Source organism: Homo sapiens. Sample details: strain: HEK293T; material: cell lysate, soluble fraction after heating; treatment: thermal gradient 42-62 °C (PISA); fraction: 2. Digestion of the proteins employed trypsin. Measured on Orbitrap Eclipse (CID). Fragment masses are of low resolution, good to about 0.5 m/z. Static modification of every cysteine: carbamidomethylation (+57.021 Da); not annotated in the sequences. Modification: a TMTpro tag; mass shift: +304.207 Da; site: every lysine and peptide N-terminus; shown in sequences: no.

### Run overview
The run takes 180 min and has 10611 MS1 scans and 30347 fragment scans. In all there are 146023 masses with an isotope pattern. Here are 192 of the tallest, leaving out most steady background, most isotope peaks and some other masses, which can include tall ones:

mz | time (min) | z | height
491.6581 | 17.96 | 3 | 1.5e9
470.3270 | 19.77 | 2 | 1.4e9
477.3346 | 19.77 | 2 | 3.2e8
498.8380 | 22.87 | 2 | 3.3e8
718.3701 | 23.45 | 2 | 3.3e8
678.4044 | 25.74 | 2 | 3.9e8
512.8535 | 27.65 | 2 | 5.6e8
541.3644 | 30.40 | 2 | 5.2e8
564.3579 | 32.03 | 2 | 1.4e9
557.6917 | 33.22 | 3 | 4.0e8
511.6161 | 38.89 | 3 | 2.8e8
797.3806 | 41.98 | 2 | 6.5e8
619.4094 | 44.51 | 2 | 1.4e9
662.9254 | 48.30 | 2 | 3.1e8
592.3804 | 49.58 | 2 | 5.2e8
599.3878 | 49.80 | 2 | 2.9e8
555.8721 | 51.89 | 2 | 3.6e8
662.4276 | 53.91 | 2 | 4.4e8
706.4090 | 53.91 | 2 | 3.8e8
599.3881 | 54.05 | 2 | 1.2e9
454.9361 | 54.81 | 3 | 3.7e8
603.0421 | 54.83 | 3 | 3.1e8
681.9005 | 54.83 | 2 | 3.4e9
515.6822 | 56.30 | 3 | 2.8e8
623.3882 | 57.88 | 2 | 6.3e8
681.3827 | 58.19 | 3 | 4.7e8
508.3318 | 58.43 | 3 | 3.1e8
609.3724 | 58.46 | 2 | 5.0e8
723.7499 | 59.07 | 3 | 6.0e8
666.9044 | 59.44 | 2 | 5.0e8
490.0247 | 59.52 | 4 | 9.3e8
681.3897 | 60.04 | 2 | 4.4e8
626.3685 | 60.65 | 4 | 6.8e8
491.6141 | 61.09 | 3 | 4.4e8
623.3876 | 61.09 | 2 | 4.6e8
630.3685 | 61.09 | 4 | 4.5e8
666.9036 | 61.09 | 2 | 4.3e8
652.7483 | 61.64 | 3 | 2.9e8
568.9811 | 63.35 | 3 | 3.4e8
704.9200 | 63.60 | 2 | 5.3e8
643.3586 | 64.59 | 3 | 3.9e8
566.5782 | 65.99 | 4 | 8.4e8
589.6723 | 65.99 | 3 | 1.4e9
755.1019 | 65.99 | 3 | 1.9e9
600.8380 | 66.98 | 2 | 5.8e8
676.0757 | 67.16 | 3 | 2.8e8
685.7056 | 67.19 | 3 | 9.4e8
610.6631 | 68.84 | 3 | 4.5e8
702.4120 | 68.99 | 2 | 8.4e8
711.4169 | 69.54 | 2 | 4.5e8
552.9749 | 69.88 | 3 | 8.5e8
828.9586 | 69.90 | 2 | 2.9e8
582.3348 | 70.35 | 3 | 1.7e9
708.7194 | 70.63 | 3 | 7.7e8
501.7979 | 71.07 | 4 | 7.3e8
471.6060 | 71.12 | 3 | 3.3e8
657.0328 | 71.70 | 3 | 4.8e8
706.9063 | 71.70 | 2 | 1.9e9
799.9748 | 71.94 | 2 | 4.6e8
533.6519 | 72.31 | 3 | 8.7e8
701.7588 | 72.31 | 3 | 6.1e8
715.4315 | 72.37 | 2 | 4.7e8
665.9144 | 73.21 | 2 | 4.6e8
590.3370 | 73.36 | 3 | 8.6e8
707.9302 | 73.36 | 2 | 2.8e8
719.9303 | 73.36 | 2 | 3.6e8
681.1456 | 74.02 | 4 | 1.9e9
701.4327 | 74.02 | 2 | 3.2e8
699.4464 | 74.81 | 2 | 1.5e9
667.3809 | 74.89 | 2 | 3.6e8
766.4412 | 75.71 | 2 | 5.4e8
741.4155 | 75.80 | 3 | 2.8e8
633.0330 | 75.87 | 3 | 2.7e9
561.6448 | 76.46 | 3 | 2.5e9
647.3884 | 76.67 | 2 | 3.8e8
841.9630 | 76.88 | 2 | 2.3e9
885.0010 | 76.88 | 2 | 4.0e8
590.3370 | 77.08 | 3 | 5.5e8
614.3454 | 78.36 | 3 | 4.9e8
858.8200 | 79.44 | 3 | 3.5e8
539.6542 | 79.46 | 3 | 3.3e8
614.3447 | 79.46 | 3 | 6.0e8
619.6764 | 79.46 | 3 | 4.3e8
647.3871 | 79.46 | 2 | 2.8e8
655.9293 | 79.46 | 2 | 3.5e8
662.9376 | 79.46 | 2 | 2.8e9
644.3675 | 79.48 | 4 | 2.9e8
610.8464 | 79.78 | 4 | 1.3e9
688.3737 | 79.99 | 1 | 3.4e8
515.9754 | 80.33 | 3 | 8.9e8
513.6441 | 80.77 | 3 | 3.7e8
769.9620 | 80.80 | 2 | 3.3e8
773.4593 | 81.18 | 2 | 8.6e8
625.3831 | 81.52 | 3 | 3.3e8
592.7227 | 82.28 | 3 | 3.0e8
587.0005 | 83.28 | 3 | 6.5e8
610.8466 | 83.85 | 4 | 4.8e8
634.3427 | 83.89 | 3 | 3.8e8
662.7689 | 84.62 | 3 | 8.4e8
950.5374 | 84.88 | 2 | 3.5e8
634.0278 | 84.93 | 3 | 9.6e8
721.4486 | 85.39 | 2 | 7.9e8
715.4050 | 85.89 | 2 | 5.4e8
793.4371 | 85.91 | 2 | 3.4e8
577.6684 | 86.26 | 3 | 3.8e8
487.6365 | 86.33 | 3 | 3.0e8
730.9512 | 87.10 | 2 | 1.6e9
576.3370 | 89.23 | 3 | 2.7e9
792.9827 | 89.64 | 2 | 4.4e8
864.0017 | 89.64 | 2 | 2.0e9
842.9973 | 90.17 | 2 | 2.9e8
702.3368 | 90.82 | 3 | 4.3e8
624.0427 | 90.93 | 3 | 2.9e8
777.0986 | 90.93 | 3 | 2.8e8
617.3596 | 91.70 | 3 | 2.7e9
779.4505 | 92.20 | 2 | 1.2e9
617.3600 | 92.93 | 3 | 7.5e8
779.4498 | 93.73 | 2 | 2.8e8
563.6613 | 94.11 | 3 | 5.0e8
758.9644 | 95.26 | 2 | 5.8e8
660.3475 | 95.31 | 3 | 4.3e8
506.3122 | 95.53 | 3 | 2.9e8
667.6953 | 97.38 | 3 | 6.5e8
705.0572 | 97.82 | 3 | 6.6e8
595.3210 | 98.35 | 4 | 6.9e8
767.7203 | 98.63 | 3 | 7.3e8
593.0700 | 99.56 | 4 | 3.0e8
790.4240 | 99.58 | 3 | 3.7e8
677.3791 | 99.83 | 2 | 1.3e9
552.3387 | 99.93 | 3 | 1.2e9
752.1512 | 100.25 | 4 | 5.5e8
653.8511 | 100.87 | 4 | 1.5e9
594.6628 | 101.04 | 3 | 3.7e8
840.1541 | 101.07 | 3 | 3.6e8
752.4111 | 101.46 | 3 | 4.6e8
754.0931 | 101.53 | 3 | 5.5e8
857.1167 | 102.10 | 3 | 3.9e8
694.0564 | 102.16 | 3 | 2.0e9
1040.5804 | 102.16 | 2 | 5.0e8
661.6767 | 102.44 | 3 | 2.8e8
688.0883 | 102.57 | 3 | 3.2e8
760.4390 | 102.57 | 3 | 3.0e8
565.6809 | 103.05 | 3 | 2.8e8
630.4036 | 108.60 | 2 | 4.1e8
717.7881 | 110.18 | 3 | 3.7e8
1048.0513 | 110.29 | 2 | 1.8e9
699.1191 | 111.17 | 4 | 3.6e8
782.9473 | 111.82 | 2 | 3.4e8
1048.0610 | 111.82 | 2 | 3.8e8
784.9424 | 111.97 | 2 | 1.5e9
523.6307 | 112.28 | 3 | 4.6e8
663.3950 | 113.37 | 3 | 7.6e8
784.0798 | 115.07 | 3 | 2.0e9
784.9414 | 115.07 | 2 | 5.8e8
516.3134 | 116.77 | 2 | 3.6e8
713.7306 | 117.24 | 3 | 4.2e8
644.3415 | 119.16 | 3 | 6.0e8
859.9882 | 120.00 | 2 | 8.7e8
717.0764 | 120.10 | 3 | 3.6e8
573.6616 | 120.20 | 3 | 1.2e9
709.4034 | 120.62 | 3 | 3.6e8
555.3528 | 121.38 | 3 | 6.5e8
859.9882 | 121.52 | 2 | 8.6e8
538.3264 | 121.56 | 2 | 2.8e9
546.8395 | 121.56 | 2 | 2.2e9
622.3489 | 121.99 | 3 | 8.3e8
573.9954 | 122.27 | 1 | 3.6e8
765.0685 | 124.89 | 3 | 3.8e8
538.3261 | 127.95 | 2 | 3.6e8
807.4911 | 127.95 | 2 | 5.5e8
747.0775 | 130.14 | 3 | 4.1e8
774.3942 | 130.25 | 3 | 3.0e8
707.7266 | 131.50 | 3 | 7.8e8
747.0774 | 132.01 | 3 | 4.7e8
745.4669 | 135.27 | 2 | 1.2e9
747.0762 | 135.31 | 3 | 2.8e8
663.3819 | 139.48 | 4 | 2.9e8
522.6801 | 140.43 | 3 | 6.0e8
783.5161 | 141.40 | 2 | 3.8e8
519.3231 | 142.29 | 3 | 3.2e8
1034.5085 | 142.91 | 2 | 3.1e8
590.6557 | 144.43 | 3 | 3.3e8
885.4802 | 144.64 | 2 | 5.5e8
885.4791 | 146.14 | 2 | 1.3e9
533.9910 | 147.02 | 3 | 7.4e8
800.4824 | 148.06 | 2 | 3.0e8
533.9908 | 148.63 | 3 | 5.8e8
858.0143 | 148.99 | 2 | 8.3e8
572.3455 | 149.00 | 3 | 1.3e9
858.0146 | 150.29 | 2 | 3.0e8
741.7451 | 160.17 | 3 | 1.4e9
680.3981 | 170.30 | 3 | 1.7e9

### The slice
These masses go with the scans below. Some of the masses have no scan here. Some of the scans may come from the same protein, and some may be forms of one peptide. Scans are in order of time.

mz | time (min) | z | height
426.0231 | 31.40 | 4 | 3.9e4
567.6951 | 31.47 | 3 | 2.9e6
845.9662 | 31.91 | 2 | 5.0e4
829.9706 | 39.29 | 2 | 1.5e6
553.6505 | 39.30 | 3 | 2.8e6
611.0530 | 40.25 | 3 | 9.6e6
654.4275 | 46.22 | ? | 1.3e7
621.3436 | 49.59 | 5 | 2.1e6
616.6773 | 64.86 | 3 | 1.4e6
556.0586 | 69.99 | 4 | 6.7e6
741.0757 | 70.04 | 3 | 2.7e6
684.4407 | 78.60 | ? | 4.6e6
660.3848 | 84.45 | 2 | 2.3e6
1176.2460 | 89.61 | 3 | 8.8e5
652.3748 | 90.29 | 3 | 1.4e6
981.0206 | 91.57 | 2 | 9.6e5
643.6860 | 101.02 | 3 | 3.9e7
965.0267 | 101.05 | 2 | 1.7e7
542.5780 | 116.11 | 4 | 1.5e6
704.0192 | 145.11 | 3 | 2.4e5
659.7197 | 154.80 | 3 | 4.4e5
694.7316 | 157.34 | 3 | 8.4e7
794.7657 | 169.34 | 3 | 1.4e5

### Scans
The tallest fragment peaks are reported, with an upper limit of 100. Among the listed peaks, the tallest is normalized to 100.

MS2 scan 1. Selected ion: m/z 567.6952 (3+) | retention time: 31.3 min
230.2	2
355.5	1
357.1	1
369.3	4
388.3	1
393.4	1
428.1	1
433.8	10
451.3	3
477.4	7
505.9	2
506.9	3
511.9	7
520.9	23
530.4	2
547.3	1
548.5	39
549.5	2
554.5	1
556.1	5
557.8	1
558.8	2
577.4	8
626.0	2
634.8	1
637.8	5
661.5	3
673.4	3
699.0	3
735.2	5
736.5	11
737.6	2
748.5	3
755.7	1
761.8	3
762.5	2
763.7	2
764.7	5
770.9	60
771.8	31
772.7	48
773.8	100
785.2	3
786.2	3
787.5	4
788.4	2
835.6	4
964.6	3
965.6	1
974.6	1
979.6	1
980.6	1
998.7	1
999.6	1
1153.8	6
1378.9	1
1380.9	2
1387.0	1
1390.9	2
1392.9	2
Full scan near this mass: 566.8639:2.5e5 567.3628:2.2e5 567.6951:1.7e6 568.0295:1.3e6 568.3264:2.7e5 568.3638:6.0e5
Sequence: KESSLPK
ID confidence: very strong, 99%
What each peak is: 369.3 = b(1)++, 433.8 = b(2)++, 451.3 = y(1), 477.4 = b(3)++, 511.9 = b(4)-H2O++, 520.9 = b(4)++, 548.5 = y(2), 549.5 = y(2) isotope, 577.4 = b(5)++, 661.5 = y(3), 737.6 = b(1), 748.5 = y(4), 835.6 = y(5), 964.6 = y(6), 965.6 = y(6) isotope, 1153.8 = b(5)

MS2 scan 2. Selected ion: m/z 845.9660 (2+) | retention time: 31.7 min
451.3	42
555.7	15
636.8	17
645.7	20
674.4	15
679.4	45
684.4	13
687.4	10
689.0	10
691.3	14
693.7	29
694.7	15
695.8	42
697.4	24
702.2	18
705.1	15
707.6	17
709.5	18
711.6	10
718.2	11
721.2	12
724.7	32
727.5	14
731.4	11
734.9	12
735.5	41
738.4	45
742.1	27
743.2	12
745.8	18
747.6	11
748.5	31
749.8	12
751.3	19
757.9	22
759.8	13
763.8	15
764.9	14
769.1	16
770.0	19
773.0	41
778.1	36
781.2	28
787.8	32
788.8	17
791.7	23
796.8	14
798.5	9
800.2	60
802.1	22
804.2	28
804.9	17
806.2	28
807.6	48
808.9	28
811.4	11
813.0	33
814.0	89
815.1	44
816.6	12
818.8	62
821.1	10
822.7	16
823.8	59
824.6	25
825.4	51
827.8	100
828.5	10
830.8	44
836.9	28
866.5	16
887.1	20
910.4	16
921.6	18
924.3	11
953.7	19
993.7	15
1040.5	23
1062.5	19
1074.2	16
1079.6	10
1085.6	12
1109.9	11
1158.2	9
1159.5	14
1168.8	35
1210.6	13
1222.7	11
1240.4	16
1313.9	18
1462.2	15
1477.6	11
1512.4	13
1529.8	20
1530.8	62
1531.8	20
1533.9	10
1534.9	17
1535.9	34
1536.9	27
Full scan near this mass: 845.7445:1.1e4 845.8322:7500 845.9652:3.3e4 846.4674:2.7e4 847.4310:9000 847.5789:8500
Sequence: W(diox)GASTATTQK
ID confidence: weak, 40%
What each peak is: 451.3 = y(1), 738.4 = b(4), 836.9 = precursor-H2O++, 910.4 = b(6), 953.7 = y(6), 1040.5 = y(7), 1168.8 = y(9)

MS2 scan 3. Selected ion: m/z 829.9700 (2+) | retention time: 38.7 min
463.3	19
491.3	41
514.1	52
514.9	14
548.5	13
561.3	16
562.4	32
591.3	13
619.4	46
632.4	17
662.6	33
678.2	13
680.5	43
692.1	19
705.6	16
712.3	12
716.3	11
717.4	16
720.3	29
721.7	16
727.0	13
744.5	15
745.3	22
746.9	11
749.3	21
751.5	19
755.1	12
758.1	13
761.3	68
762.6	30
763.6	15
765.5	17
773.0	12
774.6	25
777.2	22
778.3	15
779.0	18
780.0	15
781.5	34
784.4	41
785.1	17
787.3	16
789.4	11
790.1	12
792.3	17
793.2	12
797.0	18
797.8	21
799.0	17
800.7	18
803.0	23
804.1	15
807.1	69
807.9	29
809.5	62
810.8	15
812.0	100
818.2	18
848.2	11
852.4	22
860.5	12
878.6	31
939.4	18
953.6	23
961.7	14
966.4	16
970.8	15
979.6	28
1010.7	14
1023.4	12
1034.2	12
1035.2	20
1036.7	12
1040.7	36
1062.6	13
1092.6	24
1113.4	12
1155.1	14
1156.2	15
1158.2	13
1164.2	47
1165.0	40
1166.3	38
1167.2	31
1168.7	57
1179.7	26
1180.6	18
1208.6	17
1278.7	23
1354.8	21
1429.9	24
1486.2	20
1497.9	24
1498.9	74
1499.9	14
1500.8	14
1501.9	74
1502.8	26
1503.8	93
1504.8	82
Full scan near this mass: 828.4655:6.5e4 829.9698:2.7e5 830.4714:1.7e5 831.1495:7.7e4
Sequence: WGASTATTQK
ID confidence: very strong, 99%
What each peak is: 463.3 = a(1), 491.3 = b(1), 548.5 = b(2), 619.4 = b(3), 680.5 = y(3), 781.5 = y(4), 860.5 = b(6)-H2O, 878.6 = b(6), 953.6 = y(6), 979.6 = b(7), 1040.7 = y(7), 1062.6 = b(8)-H2O, 1168.7 = y(9)

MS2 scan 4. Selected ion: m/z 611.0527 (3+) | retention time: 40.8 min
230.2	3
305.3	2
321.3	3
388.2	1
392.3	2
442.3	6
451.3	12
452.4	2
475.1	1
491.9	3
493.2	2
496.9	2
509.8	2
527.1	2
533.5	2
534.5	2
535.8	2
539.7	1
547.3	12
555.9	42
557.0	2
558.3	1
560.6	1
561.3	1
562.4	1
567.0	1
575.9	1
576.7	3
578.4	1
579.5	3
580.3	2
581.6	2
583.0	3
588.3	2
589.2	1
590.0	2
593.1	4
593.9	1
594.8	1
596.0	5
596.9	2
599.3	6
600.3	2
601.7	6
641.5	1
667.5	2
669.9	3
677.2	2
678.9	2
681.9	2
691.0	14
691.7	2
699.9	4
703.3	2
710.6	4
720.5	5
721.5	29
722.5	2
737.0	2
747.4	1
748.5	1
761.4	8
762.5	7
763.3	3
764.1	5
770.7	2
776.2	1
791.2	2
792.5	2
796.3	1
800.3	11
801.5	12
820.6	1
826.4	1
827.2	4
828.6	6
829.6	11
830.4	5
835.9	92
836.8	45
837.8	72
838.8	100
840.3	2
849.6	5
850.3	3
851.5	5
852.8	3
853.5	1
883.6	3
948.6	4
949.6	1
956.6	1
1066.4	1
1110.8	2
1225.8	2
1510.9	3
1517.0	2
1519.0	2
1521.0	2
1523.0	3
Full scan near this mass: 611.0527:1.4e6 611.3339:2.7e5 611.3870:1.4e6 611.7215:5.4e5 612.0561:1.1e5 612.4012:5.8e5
Sequence: STLDQVKK
ID confidence: very strong, 99%
What each peak is: 392.3 = b(1), 451.3 = y(1), 452.4 = y(1) isotope, 491.9 = y(3)++, 547.3 = y(4)-NH3++ or y(4)-H2O++, 555.9 = y(4)++, 669.9 = y(6)++, 691.0 = b(7)++, 720.5 = y(7)++, 721.5 = b(4), 722.5 = b(4) isotope, 849.6 = b(5), 883.6 = y(2), 948.6 = b(6), 949.6 = b(6) isotope

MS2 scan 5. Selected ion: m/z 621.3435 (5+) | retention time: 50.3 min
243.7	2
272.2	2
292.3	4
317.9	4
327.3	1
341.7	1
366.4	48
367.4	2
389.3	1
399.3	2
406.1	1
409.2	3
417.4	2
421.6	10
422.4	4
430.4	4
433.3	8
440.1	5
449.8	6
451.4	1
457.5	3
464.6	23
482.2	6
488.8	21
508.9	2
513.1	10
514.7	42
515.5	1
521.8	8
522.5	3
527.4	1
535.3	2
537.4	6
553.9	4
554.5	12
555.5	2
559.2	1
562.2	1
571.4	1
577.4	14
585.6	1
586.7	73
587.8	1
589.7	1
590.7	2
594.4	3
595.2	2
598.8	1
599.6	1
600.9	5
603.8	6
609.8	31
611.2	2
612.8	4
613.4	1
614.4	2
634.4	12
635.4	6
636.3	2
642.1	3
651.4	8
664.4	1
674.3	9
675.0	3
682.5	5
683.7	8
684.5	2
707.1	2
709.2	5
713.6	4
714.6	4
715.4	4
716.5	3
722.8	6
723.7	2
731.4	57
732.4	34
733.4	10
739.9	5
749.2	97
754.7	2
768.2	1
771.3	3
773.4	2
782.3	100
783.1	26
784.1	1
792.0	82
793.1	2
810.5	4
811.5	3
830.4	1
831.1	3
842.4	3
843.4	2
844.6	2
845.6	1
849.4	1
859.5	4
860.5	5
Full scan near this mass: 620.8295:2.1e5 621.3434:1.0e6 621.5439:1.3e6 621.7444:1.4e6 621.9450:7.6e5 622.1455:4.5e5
Sequence: TEEQGIPRPLHPPPPPPVQPPQHPR
ID confidence: very strong, 99%
What each peak is: 272.2 = y(2), 366.4 = y(6)++, 409.2 = y(3), 514.7 = y(14)+++, 537.4 = y(4), 586.7 = b(13)+++, 634.4 = y(5), 635.4 = y(5) isotope, 674.3 = y(12)++, 683.7 = b(16)+++, 731.4 = y(6), 732.4 = y(6) isotope, 782.3 = b(11)++, 859.5 = y(7)

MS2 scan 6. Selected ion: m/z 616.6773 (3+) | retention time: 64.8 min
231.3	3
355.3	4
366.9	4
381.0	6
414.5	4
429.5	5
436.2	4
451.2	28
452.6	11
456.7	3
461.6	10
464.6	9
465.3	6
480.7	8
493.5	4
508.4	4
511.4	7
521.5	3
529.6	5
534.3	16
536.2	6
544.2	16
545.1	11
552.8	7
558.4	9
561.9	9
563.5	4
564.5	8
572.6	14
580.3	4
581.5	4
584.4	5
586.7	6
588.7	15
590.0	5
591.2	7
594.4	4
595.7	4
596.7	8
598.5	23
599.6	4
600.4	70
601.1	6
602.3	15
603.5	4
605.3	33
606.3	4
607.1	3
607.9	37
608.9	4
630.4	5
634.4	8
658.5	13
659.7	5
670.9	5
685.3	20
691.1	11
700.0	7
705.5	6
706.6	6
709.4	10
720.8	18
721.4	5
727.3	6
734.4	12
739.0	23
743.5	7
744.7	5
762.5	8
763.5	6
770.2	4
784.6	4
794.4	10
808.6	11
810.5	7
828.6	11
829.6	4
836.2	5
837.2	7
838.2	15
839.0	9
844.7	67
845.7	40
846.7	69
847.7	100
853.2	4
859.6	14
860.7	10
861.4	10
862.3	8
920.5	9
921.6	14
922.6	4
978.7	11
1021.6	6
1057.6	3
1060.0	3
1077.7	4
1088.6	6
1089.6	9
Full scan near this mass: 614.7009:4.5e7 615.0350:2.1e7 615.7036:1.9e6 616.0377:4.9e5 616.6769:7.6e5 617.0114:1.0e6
Sequence: RWLPAGTGPQAFSR
ID confidence: very strong, 99%
What each peak is: 544.2 = b(7)++, 572.6 = b(8)++, 630.4 = b(2)-NH3, 685.3 = b(10)++ or y(13)-H2O++, 705.5 = y(6), 720.8 = b(11)++, 743.5 = b(3)-NH3, 762.5 = y(7), 794.4 = b(12)++, 828.6 = b(13)-H2O++, 920.5 = y(9), 1088.6 = y(11)

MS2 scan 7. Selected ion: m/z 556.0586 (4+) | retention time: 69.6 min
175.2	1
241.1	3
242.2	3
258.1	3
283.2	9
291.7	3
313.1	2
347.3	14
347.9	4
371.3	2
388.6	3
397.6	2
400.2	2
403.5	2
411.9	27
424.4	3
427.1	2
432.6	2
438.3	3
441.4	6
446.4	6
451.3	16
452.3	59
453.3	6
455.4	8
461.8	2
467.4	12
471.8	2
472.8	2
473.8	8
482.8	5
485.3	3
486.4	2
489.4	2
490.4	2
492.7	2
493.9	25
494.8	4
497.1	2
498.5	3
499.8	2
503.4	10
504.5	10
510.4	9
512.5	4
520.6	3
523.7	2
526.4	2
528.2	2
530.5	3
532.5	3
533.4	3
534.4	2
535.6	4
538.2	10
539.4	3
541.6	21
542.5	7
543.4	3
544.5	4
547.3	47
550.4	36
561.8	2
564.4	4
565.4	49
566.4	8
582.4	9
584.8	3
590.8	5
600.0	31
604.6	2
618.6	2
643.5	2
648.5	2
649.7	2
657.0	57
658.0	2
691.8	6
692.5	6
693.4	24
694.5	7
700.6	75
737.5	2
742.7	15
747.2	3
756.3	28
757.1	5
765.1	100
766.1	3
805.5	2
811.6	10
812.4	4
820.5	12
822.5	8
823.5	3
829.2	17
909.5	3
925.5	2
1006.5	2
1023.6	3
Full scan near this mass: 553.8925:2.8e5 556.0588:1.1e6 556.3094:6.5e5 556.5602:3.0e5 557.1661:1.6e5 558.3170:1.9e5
Sequence: FLQESNVLYQHNLRR
ID confidence: very strong, 99%
What each peak is: 283.2 = b(2)++, 347.3 = b(3)++, 452.3 = b(1), 453.3 = b(1) isotope, 467.4 = y(11)+++, 493.9 = y(7)++, 510.4 = y(12)+++, 550.4 = y(8)++, 565.4 = b(2), 566.4 = b(2) isotope, 600.0 = y(9)++, 657.0 = y(10)++, 693.4 = b(3), 694.5 = b(3) isotope, 700.6 = y(11)++, 765.1 = y(12)++, 822.5 = b(4), 829.2 = y(13)++, 909.5 = b(5), 1023.6 = b(6)

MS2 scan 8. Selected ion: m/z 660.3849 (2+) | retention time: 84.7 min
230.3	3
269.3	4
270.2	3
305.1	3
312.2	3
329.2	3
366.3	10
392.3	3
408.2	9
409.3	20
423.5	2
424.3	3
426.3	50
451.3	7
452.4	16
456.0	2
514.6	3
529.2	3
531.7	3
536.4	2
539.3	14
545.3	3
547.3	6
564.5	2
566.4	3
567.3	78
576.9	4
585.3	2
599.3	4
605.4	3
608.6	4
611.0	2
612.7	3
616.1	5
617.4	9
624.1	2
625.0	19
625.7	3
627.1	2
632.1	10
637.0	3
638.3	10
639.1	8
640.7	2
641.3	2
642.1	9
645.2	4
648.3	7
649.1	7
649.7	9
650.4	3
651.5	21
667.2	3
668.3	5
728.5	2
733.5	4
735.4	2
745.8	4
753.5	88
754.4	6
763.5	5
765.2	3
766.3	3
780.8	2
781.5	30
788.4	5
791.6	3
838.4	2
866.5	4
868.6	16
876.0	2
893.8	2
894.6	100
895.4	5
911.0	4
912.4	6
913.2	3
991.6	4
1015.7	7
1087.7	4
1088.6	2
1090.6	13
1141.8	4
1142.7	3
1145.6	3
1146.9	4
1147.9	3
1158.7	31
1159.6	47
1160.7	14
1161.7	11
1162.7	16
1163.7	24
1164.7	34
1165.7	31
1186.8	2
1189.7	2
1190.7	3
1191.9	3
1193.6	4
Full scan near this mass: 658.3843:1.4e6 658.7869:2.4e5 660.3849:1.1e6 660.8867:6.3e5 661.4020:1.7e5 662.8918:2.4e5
Sequence: FDTLLPPGR
ID confidence: very strong, 99%
What each peak is: 312.2 = y(3)-NH3, 329.2 = y(3), 409.3 = y(4)-NH3, 424.3 = a(1), 426.3 = y(4), 452.4 = b(1), 539.3 = y(5) or a(2), 567.3 = b(2), 650.4 = b(3)-H2O, 651.5 = precursor-H2O++, 668.3 = b(3), 753.5 = y(7), 754.4 = y(7) isotope, 763.5 = b(4)-H2O, 781.5 = b(4), 868.6 = y(8), 894.6 = b(5), 991.6 = b(6)

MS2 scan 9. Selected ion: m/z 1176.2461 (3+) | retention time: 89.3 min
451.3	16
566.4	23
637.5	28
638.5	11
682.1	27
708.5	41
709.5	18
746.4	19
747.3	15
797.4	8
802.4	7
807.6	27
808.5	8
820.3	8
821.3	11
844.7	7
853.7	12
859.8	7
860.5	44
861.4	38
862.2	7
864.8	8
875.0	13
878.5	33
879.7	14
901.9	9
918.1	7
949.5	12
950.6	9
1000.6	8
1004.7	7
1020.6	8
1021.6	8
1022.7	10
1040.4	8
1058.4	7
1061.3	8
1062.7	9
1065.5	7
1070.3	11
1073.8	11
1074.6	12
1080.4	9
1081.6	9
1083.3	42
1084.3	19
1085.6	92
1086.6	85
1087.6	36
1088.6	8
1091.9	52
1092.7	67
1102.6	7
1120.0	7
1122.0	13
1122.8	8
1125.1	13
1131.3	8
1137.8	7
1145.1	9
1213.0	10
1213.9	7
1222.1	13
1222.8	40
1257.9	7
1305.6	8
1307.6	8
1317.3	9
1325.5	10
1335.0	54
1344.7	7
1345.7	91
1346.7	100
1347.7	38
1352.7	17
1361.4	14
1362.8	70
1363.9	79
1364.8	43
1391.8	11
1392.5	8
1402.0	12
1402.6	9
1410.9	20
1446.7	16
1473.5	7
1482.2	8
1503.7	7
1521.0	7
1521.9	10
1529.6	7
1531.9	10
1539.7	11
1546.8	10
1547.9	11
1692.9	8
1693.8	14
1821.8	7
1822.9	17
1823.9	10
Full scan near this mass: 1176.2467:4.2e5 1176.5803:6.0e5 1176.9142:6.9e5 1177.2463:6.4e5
Sequence: DYYNPQPYPSYEGGAGTPSGTAAAVAADK
ID confidence: very strong, 99%
What each peak is: 451.3 = y(1), 566.4 = y(2), 637.5 = y(3), 638.5 = y(3) isotope, 682.1 = y(12)++, 708.5 = y(4), 709.5 = y(4) isotope, 746.4 = b(3), 807.6 = y(5), 808.5 = y(5) isotope, 844.7 = y(17)-H2O++, 853.7 = y(17)++, 860.5 = b(4), 878.5 = y(6), 918.1 = y(18)++, 949.5 = y(7), 950.6 = y(7) isotope, 1020.6 = y(8), 1083.3 = b(17)++, 1085.6 = b(6), 1091.9 = y(21)++, 1222.1 = y(23)++, 1345.7 = b(8), 1362.8 = y(12), 1521.0 = y(14), 1692.9 = b(11), 1821.8 = b(12)

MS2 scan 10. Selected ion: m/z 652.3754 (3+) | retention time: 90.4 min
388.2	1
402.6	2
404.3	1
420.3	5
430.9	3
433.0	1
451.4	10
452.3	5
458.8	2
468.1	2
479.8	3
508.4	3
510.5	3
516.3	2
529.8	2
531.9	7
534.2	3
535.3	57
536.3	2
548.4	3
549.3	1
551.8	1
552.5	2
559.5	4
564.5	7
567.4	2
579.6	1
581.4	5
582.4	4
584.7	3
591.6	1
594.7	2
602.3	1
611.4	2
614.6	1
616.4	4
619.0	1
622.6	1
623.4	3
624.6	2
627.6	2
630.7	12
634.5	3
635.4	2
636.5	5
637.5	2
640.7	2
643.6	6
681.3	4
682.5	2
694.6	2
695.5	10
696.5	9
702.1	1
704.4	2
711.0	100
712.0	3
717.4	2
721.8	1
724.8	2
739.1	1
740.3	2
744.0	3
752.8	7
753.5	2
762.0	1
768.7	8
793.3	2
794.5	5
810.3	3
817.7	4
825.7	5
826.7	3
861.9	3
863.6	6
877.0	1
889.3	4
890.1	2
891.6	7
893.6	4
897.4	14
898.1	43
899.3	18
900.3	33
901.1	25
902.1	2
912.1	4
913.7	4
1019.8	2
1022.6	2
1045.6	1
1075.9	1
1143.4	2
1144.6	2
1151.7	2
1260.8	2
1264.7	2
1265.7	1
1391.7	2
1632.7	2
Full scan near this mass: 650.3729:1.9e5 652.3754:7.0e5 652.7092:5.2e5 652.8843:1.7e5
Sequence: DDLREEVVMLK
ID confidence: very strong, 99%
What each peak is: 420.3 = b(1), 451.4 = y(1), 531.9 = b(6)++, 535.3 = b(2), 536.3 = b(2) isotope, 564.5 = y(2), 581.4 = b(7)++, 630.7 = b(8)++, 695.5 = y(3), 711.0 = y(9)++, 768.7 = y(10)++, 794.5 = y(4), 893.6 = y(5), 1022.6 = y(6), 1151.7 = y(7), 1260.8 = b(8), 1391.7 = b(9)

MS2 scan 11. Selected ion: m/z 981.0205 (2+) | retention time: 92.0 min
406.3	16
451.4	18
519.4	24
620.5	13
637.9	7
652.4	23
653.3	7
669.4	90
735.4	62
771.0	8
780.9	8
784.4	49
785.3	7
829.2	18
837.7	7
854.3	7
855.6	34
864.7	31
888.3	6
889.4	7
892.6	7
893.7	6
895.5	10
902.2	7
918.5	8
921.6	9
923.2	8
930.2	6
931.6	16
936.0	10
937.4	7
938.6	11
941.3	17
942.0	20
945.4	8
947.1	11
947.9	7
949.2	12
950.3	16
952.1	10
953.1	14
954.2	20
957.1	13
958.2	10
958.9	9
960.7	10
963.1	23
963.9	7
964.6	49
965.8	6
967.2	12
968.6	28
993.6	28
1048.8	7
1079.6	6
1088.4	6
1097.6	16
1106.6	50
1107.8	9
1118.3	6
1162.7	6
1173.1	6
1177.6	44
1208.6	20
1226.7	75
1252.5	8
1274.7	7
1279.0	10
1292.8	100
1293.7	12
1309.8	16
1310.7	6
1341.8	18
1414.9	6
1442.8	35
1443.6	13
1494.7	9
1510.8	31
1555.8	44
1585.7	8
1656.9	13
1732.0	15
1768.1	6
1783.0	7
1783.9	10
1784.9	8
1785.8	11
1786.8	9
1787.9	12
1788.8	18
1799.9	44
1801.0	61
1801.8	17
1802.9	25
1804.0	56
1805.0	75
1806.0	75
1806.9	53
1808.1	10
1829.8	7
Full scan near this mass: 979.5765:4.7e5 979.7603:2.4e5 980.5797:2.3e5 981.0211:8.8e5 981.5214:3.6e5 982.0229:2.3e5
Sequence: TLTDEELADW(diox)K
ID confidence: strong, 90%
What each peak is: 406.3 = b(1), 451.4 = y(1), 519.4 = b(2), 620.5 = b(3), 652.4 = y(2)-NH3, 653.3 = y(2)-NH3 isotope, 669.4 = y(2), 735.4 = b(4), 784.4 = y(3), 785.3 = y(3) isotope, 855.6 = y(4), 864.7 = b(5), 968.6 = y(5), 993.6 = b(6), 1079.6 = y(6)-H2O, 1097.6 = y(6), 1106.6 = b(7), 1177.6 = b(8), 1226.7 = y(7), 1274.7 = b(9)-H2O, 1292.8 = b(9), 1293.7 = b(9) isotope, 1341.8 = y(8), 1442.8 = y(9), 1443.6 = y(9) isotope, 1510.8 = b(10), 1555.8 = y(10)

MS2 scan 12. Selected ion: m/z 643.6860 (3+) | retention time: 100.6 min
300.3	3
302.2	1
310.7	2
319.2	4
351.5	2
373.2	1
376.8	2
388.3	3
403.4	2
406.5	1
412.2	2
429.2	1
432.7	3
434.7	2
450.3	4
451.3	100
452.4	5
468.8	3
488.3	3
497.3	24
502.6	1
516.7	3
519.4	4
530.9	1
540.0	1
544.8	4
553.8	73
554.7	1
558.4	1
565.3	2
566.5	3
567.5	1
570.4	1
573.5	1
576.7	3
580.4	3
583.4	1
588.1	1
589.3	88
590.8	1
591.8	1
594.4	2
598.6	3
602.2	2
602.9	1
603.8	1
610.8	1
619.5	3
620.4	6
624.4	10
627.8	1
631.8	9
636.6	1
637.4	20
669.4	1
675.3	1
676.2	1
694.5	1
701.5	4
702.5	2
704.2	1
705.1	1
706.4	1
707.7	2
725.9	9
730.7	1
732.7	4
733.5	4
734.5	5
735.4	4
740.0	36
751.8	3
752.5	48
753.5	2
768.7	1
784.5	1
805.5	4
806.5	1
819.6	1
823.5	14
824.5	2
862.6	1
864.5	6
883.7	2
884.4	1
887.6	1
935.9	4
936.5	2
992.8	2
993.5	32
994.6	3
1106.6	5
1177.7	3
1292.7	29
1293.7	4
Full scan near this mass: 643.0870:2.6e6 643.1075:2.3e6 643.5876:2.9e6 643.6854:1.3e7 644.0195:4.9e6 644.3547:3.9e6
Relative to scan 11, this peptide measures about 31.99 Da lighter. Recurring here: that scan's b(2), b(5), b(6), b(7), b(8), b(9) and y(1). Shifted by that mass: that scan's y(2) to 637.4, y(3) to 752.5, y(4) to 823.5, y(5) to 936.5.
Sequence: TLTDEELADWK
ID confidence: very strong, 99%
What each peak is: 432.7 = b(5)++, 451.3 = y(1), 452.4 = y(1) isotope, 468.8 = y(5)++, 488.3 = b(6)-H2O++, 497.3 = b(6)++, 519.4 = b(2), 544.8 = b(7)-H2O++, 553.8 = b(7)++, 580.4 = b(8)-H2O++, 589.3 = b(8)++, 619.5 = y(2)-H2O, 637.4 = y(2), 734.5 = y(3)-H2O, 740.0 = b(10)++, 752.5 = y(3), 753.5 = y(3) isotope, 805.5 = y(4)-H2O, 806.5 = y(4)-H2O isotope, 823.5 = y(4), 824.5 = y(4) isotope, 864.5 = b(5), 936.5 = y(5), 993.5 = b(6), 994.6 = b(6) isotope, 1106.6 = b(7), 1177.7 = b(8), 1292.7 = b(9), 1293.7 = b(9) isotope

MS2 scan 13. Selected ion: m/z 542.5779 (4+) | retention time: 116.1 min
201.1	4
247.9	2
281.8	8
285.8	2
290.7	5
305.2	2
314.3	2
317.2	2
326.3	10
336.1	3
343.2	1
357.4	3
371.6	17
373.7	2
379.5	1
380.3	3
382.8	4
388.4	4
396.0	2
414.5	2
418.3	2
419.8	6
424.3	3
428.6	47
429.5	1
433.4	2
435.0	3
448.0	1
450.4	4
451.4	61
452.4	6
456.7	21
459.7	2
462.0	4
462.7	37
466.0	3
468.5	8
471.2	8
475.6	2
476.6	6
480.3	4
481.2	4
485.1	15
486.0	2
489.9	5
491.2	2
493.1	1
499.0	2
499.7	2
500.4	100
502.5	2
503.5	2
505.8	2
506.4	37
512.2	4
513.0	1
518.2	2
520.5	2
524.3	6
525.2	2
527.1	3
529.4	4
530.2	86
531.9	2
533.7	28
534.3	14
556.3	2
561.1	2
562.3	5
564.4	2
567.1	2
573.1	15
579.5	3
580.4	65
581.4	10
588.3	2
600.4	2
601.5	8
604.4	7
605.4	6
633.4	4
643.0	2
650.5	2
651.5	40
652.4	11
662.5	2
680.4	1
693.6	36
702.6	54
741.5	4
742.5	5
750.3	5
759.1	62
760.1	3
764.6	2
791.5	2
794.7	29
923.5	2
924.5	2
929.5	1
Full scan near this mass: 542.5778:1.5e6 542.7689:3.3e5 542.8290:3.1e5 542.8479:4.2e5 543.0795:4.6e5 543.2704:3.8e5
Sequence: RGLSIEQLTTLAEK
ID confidence: very strong, 98%
What each peak is: 326.3 = y(3)++, 451.4 = y(1), 452.4 = y(1) isotope, 500.4 = b(2)-H2O, 580.4 = y(2), 581.4 = y(2) isotope, 604.4 = y(8)++, 633.4 = y(3)-H2O, 651.5 = y(3), 652.4 = y(3) isotope, 693.6 = b(10)-H2O++, 702.6 = b(10)++, 759.1 = b(11)++, 764.6 = y(4), 794.7 = b(12)++

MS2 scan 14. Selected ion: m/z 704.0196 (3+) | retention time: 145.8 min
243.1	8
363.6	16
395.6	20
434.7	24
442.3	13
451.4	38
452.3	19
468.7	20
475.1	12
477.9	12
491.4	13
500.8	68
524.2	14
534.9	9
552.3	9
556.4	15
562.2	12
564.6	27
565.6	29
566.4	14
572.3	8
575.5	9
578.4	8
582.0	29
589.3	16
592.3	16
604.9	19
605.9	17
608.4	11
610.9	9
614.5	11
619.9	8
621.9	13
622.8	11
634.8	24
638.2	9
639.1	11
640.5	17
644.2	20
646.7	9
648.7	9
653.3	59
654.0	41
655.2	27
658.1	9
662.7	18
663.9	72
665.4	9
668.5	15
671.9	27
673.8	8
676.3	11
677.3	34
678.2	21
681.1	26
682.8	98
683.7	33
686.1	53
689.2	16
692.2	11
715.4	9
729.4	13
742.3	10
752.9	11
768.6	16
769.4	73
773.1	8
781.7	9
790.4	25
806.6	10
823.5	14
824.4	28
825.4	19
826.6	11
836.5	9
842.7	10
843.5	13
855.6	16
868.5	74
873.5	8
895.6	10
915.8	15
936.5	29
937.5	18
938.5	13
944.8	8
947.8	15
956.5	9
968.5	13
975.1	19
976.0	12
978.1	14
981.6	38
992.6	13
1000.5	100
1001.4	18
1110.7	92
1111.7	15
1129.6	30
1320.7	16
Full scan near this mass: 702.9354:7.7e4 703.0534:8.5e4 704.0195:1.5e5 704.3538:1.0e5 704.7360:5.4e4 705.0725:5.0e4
Sequence: GMFEVLEPLHAMM(ox)ER
ID confidence: strong, 90%
Other contenders: GMFEVLEPLHAM(ox)MER, very weak, 5%
The fragments leave the site open.
What each peak is for the leading candidate: 451.4 = y(3), 500.8 = y(8)++, 565.6 = y(9)++, 621.9 = y(10)++, 640.5 = b(3), 653.3 = y(5), 729.4 = b(10)++, 769.4 = b(4), 790.4 = y(6), 868.5 = b(5), 968.5 = b(14)++, 981.6 = b(6), 1000.5 = y(8), 1001.4 = y(8) isotope, 1110.7 = b(7), 1111.7 = b(7) isotope, 1129.6 = y(9), 1320.7 = b(9)

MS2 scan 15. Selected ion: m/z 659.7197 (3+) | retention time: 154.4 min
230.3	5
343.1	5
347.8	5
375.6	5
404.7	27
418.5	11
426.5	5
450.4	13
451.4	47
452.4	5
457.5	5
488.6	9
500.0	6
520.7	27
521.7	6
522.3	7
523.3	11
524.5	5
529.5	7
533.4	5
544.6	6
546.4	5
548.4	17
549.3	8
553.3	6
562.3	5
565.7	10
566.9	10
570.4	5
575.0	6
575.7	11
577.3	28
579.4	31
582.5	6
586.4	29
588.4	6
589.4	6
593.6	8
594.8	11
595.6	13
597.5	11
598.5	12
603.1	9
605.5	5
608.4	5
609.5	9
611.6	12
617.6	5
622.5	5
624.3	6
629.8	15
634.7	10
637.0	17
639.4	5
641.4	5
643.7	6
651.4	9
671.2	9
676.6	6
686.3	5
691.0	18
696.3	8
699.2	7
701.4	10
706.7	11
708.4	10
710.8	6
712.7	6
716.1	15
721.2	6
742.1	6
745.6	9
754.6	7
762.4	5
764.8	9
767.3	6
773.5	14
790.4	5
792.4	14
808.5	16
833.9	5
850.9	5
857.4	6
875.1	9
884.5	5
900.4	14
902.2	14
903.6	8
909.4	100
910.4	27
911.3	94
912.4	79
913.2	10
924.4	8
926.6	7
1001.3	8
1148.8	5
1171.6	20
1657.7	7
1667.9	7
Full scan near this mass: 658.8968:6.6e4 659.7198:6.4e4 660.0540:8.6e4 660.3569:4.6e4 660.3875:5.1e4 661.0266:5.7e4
Sequence: unknown

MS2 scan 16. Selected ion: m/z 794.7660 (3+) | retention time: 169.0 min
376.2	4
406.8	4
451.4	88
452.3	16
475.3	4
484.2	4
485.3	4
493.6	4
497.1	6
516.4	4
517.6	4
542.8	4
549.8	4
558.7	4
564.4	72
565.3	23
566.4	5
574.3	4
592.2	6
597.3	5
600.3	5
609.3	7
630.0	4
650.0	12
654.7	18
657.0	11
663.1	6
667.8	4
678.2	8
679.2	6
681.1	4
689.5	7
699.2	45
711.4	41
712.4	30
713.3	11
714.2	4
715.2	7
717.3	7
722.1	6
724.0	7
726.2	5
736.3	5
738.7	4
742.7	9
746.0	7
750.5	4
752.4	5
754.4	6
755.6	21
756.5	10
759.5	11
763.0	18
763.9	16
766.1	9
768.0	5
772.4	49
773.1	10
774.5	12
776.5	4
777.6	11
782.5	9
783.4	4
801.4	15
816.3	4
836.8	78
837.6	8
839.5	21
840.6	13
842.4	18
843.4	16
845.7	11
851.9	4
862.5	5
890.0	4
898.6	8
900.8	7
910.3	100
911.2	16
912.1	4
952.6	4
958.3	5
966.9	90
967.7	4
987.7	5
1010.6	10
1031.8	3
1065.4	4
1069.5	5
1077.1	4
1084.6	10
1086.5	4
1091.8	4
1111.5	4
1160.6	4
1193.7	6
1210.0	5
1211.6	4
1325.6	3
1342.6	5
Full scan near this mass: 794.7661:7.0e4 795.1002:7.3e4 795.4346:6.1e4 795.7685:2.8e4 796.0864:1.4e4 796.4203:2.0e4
Sequence: ASEYSPASLDAFGAFLK
ID confidence: very strong, 99%
What each peak is: 376.2 = b(1), 451.4 = y(1), 452.3 = y(1) isotope, 564.4 = y(2), 565.3 = y(2) isotope, 574.3 = b(3)-H2O, 699.2 = b(11)++, 711.4 = y(3), 772.4 = b(12)++, 782.5 = y(4), 783.4 = y(4) isotope, 836.8 = b(14)++, 839.5 = y(5), 840.6 = y(5) isotope, 842.4 = b(5), 910.3 = b(15)++, 966.9 = b(16)++, 1010.6 = b(7), 1325.6 = b(10)

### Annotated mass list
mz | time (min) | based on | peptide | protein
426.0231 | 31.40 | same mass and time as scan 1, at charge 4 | KESSLPK | ACIN1
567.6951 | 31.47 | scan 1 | KESSLPK | ACIN1
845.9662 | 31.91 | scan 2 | W(diox)GASTATTQK (only a guess) | ACIN1, if the peptide is right
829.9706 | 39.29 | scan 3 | WGASTATTQK | ACIN1
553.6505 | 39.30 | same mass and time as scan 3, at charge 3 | WGASTATTQK | ACIN1
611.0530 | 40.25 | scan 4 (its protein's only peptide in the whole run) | STLDQVKK | ZMAT2 (rests on one peptide)
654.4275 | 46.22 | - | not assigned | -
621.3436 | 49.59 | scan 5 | TEEQGIPRPLHPPPPPPVQPPQHPR | ACIN1
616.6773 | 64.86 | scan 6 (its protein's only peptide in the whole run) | RWLPAGTGPQAFSR | VASP (rests on one peptide)
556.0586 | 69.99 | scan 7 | FLQESNVLYQHNLRR | STAT3
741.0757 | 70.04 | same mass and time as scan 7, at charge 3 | FLQESNVLYQHNLRR | STAT3
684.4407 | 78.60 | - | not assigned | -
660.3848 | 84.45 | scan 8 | FDTLLPPGR | RABEPK
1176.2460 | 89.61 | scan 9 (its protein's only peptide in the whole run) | DYYNPQPYPSYEGGAGTPSGTAAAVAADK | RAI1 (rests on one peptide)
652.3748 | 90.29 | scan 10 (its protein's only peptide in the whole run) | DDLREEVVMLK | LRRFIP1 (rests on one peptide)
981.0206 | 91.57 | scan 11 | TLTDEELADW(diox)K | STAT3
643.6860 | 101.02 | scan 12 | TLTDEELADWK | STAT3
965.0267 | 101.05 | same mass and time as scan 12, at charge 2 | TLTDEELADWK | STAT3
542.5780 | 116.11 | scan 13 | RGLSIEQLTTLAEK | STAT3
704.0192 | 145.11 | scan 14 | GMFEVLEPLHAMM(ox)ER (site uncertain) | MTOR
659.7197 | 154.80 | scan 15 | not assigned | -
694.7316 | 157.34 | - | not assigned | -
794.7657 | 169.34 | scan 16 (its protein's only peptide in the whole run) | ASEYSPASLDAFGAFLK | ZKSCAN1 (rests on one peptide)

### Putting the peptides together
- Scans 1, 3 and 5: 3 peptides of Apoptotic chromatin condensation inducer in the nucleus (ACIN1, Q9UKV3). These scans cover residues 812-818, 851-860 and 1108-1132 of its 1341 residues. Scan 2 may belong here too.
- Scans 7, 11, 12 and 13: 3 peptides of Signal transducer and activator of transcription 3 (STAT3, P40763). These scans cover residues 71-85, 234-244 and 518-531 of its 770 residues.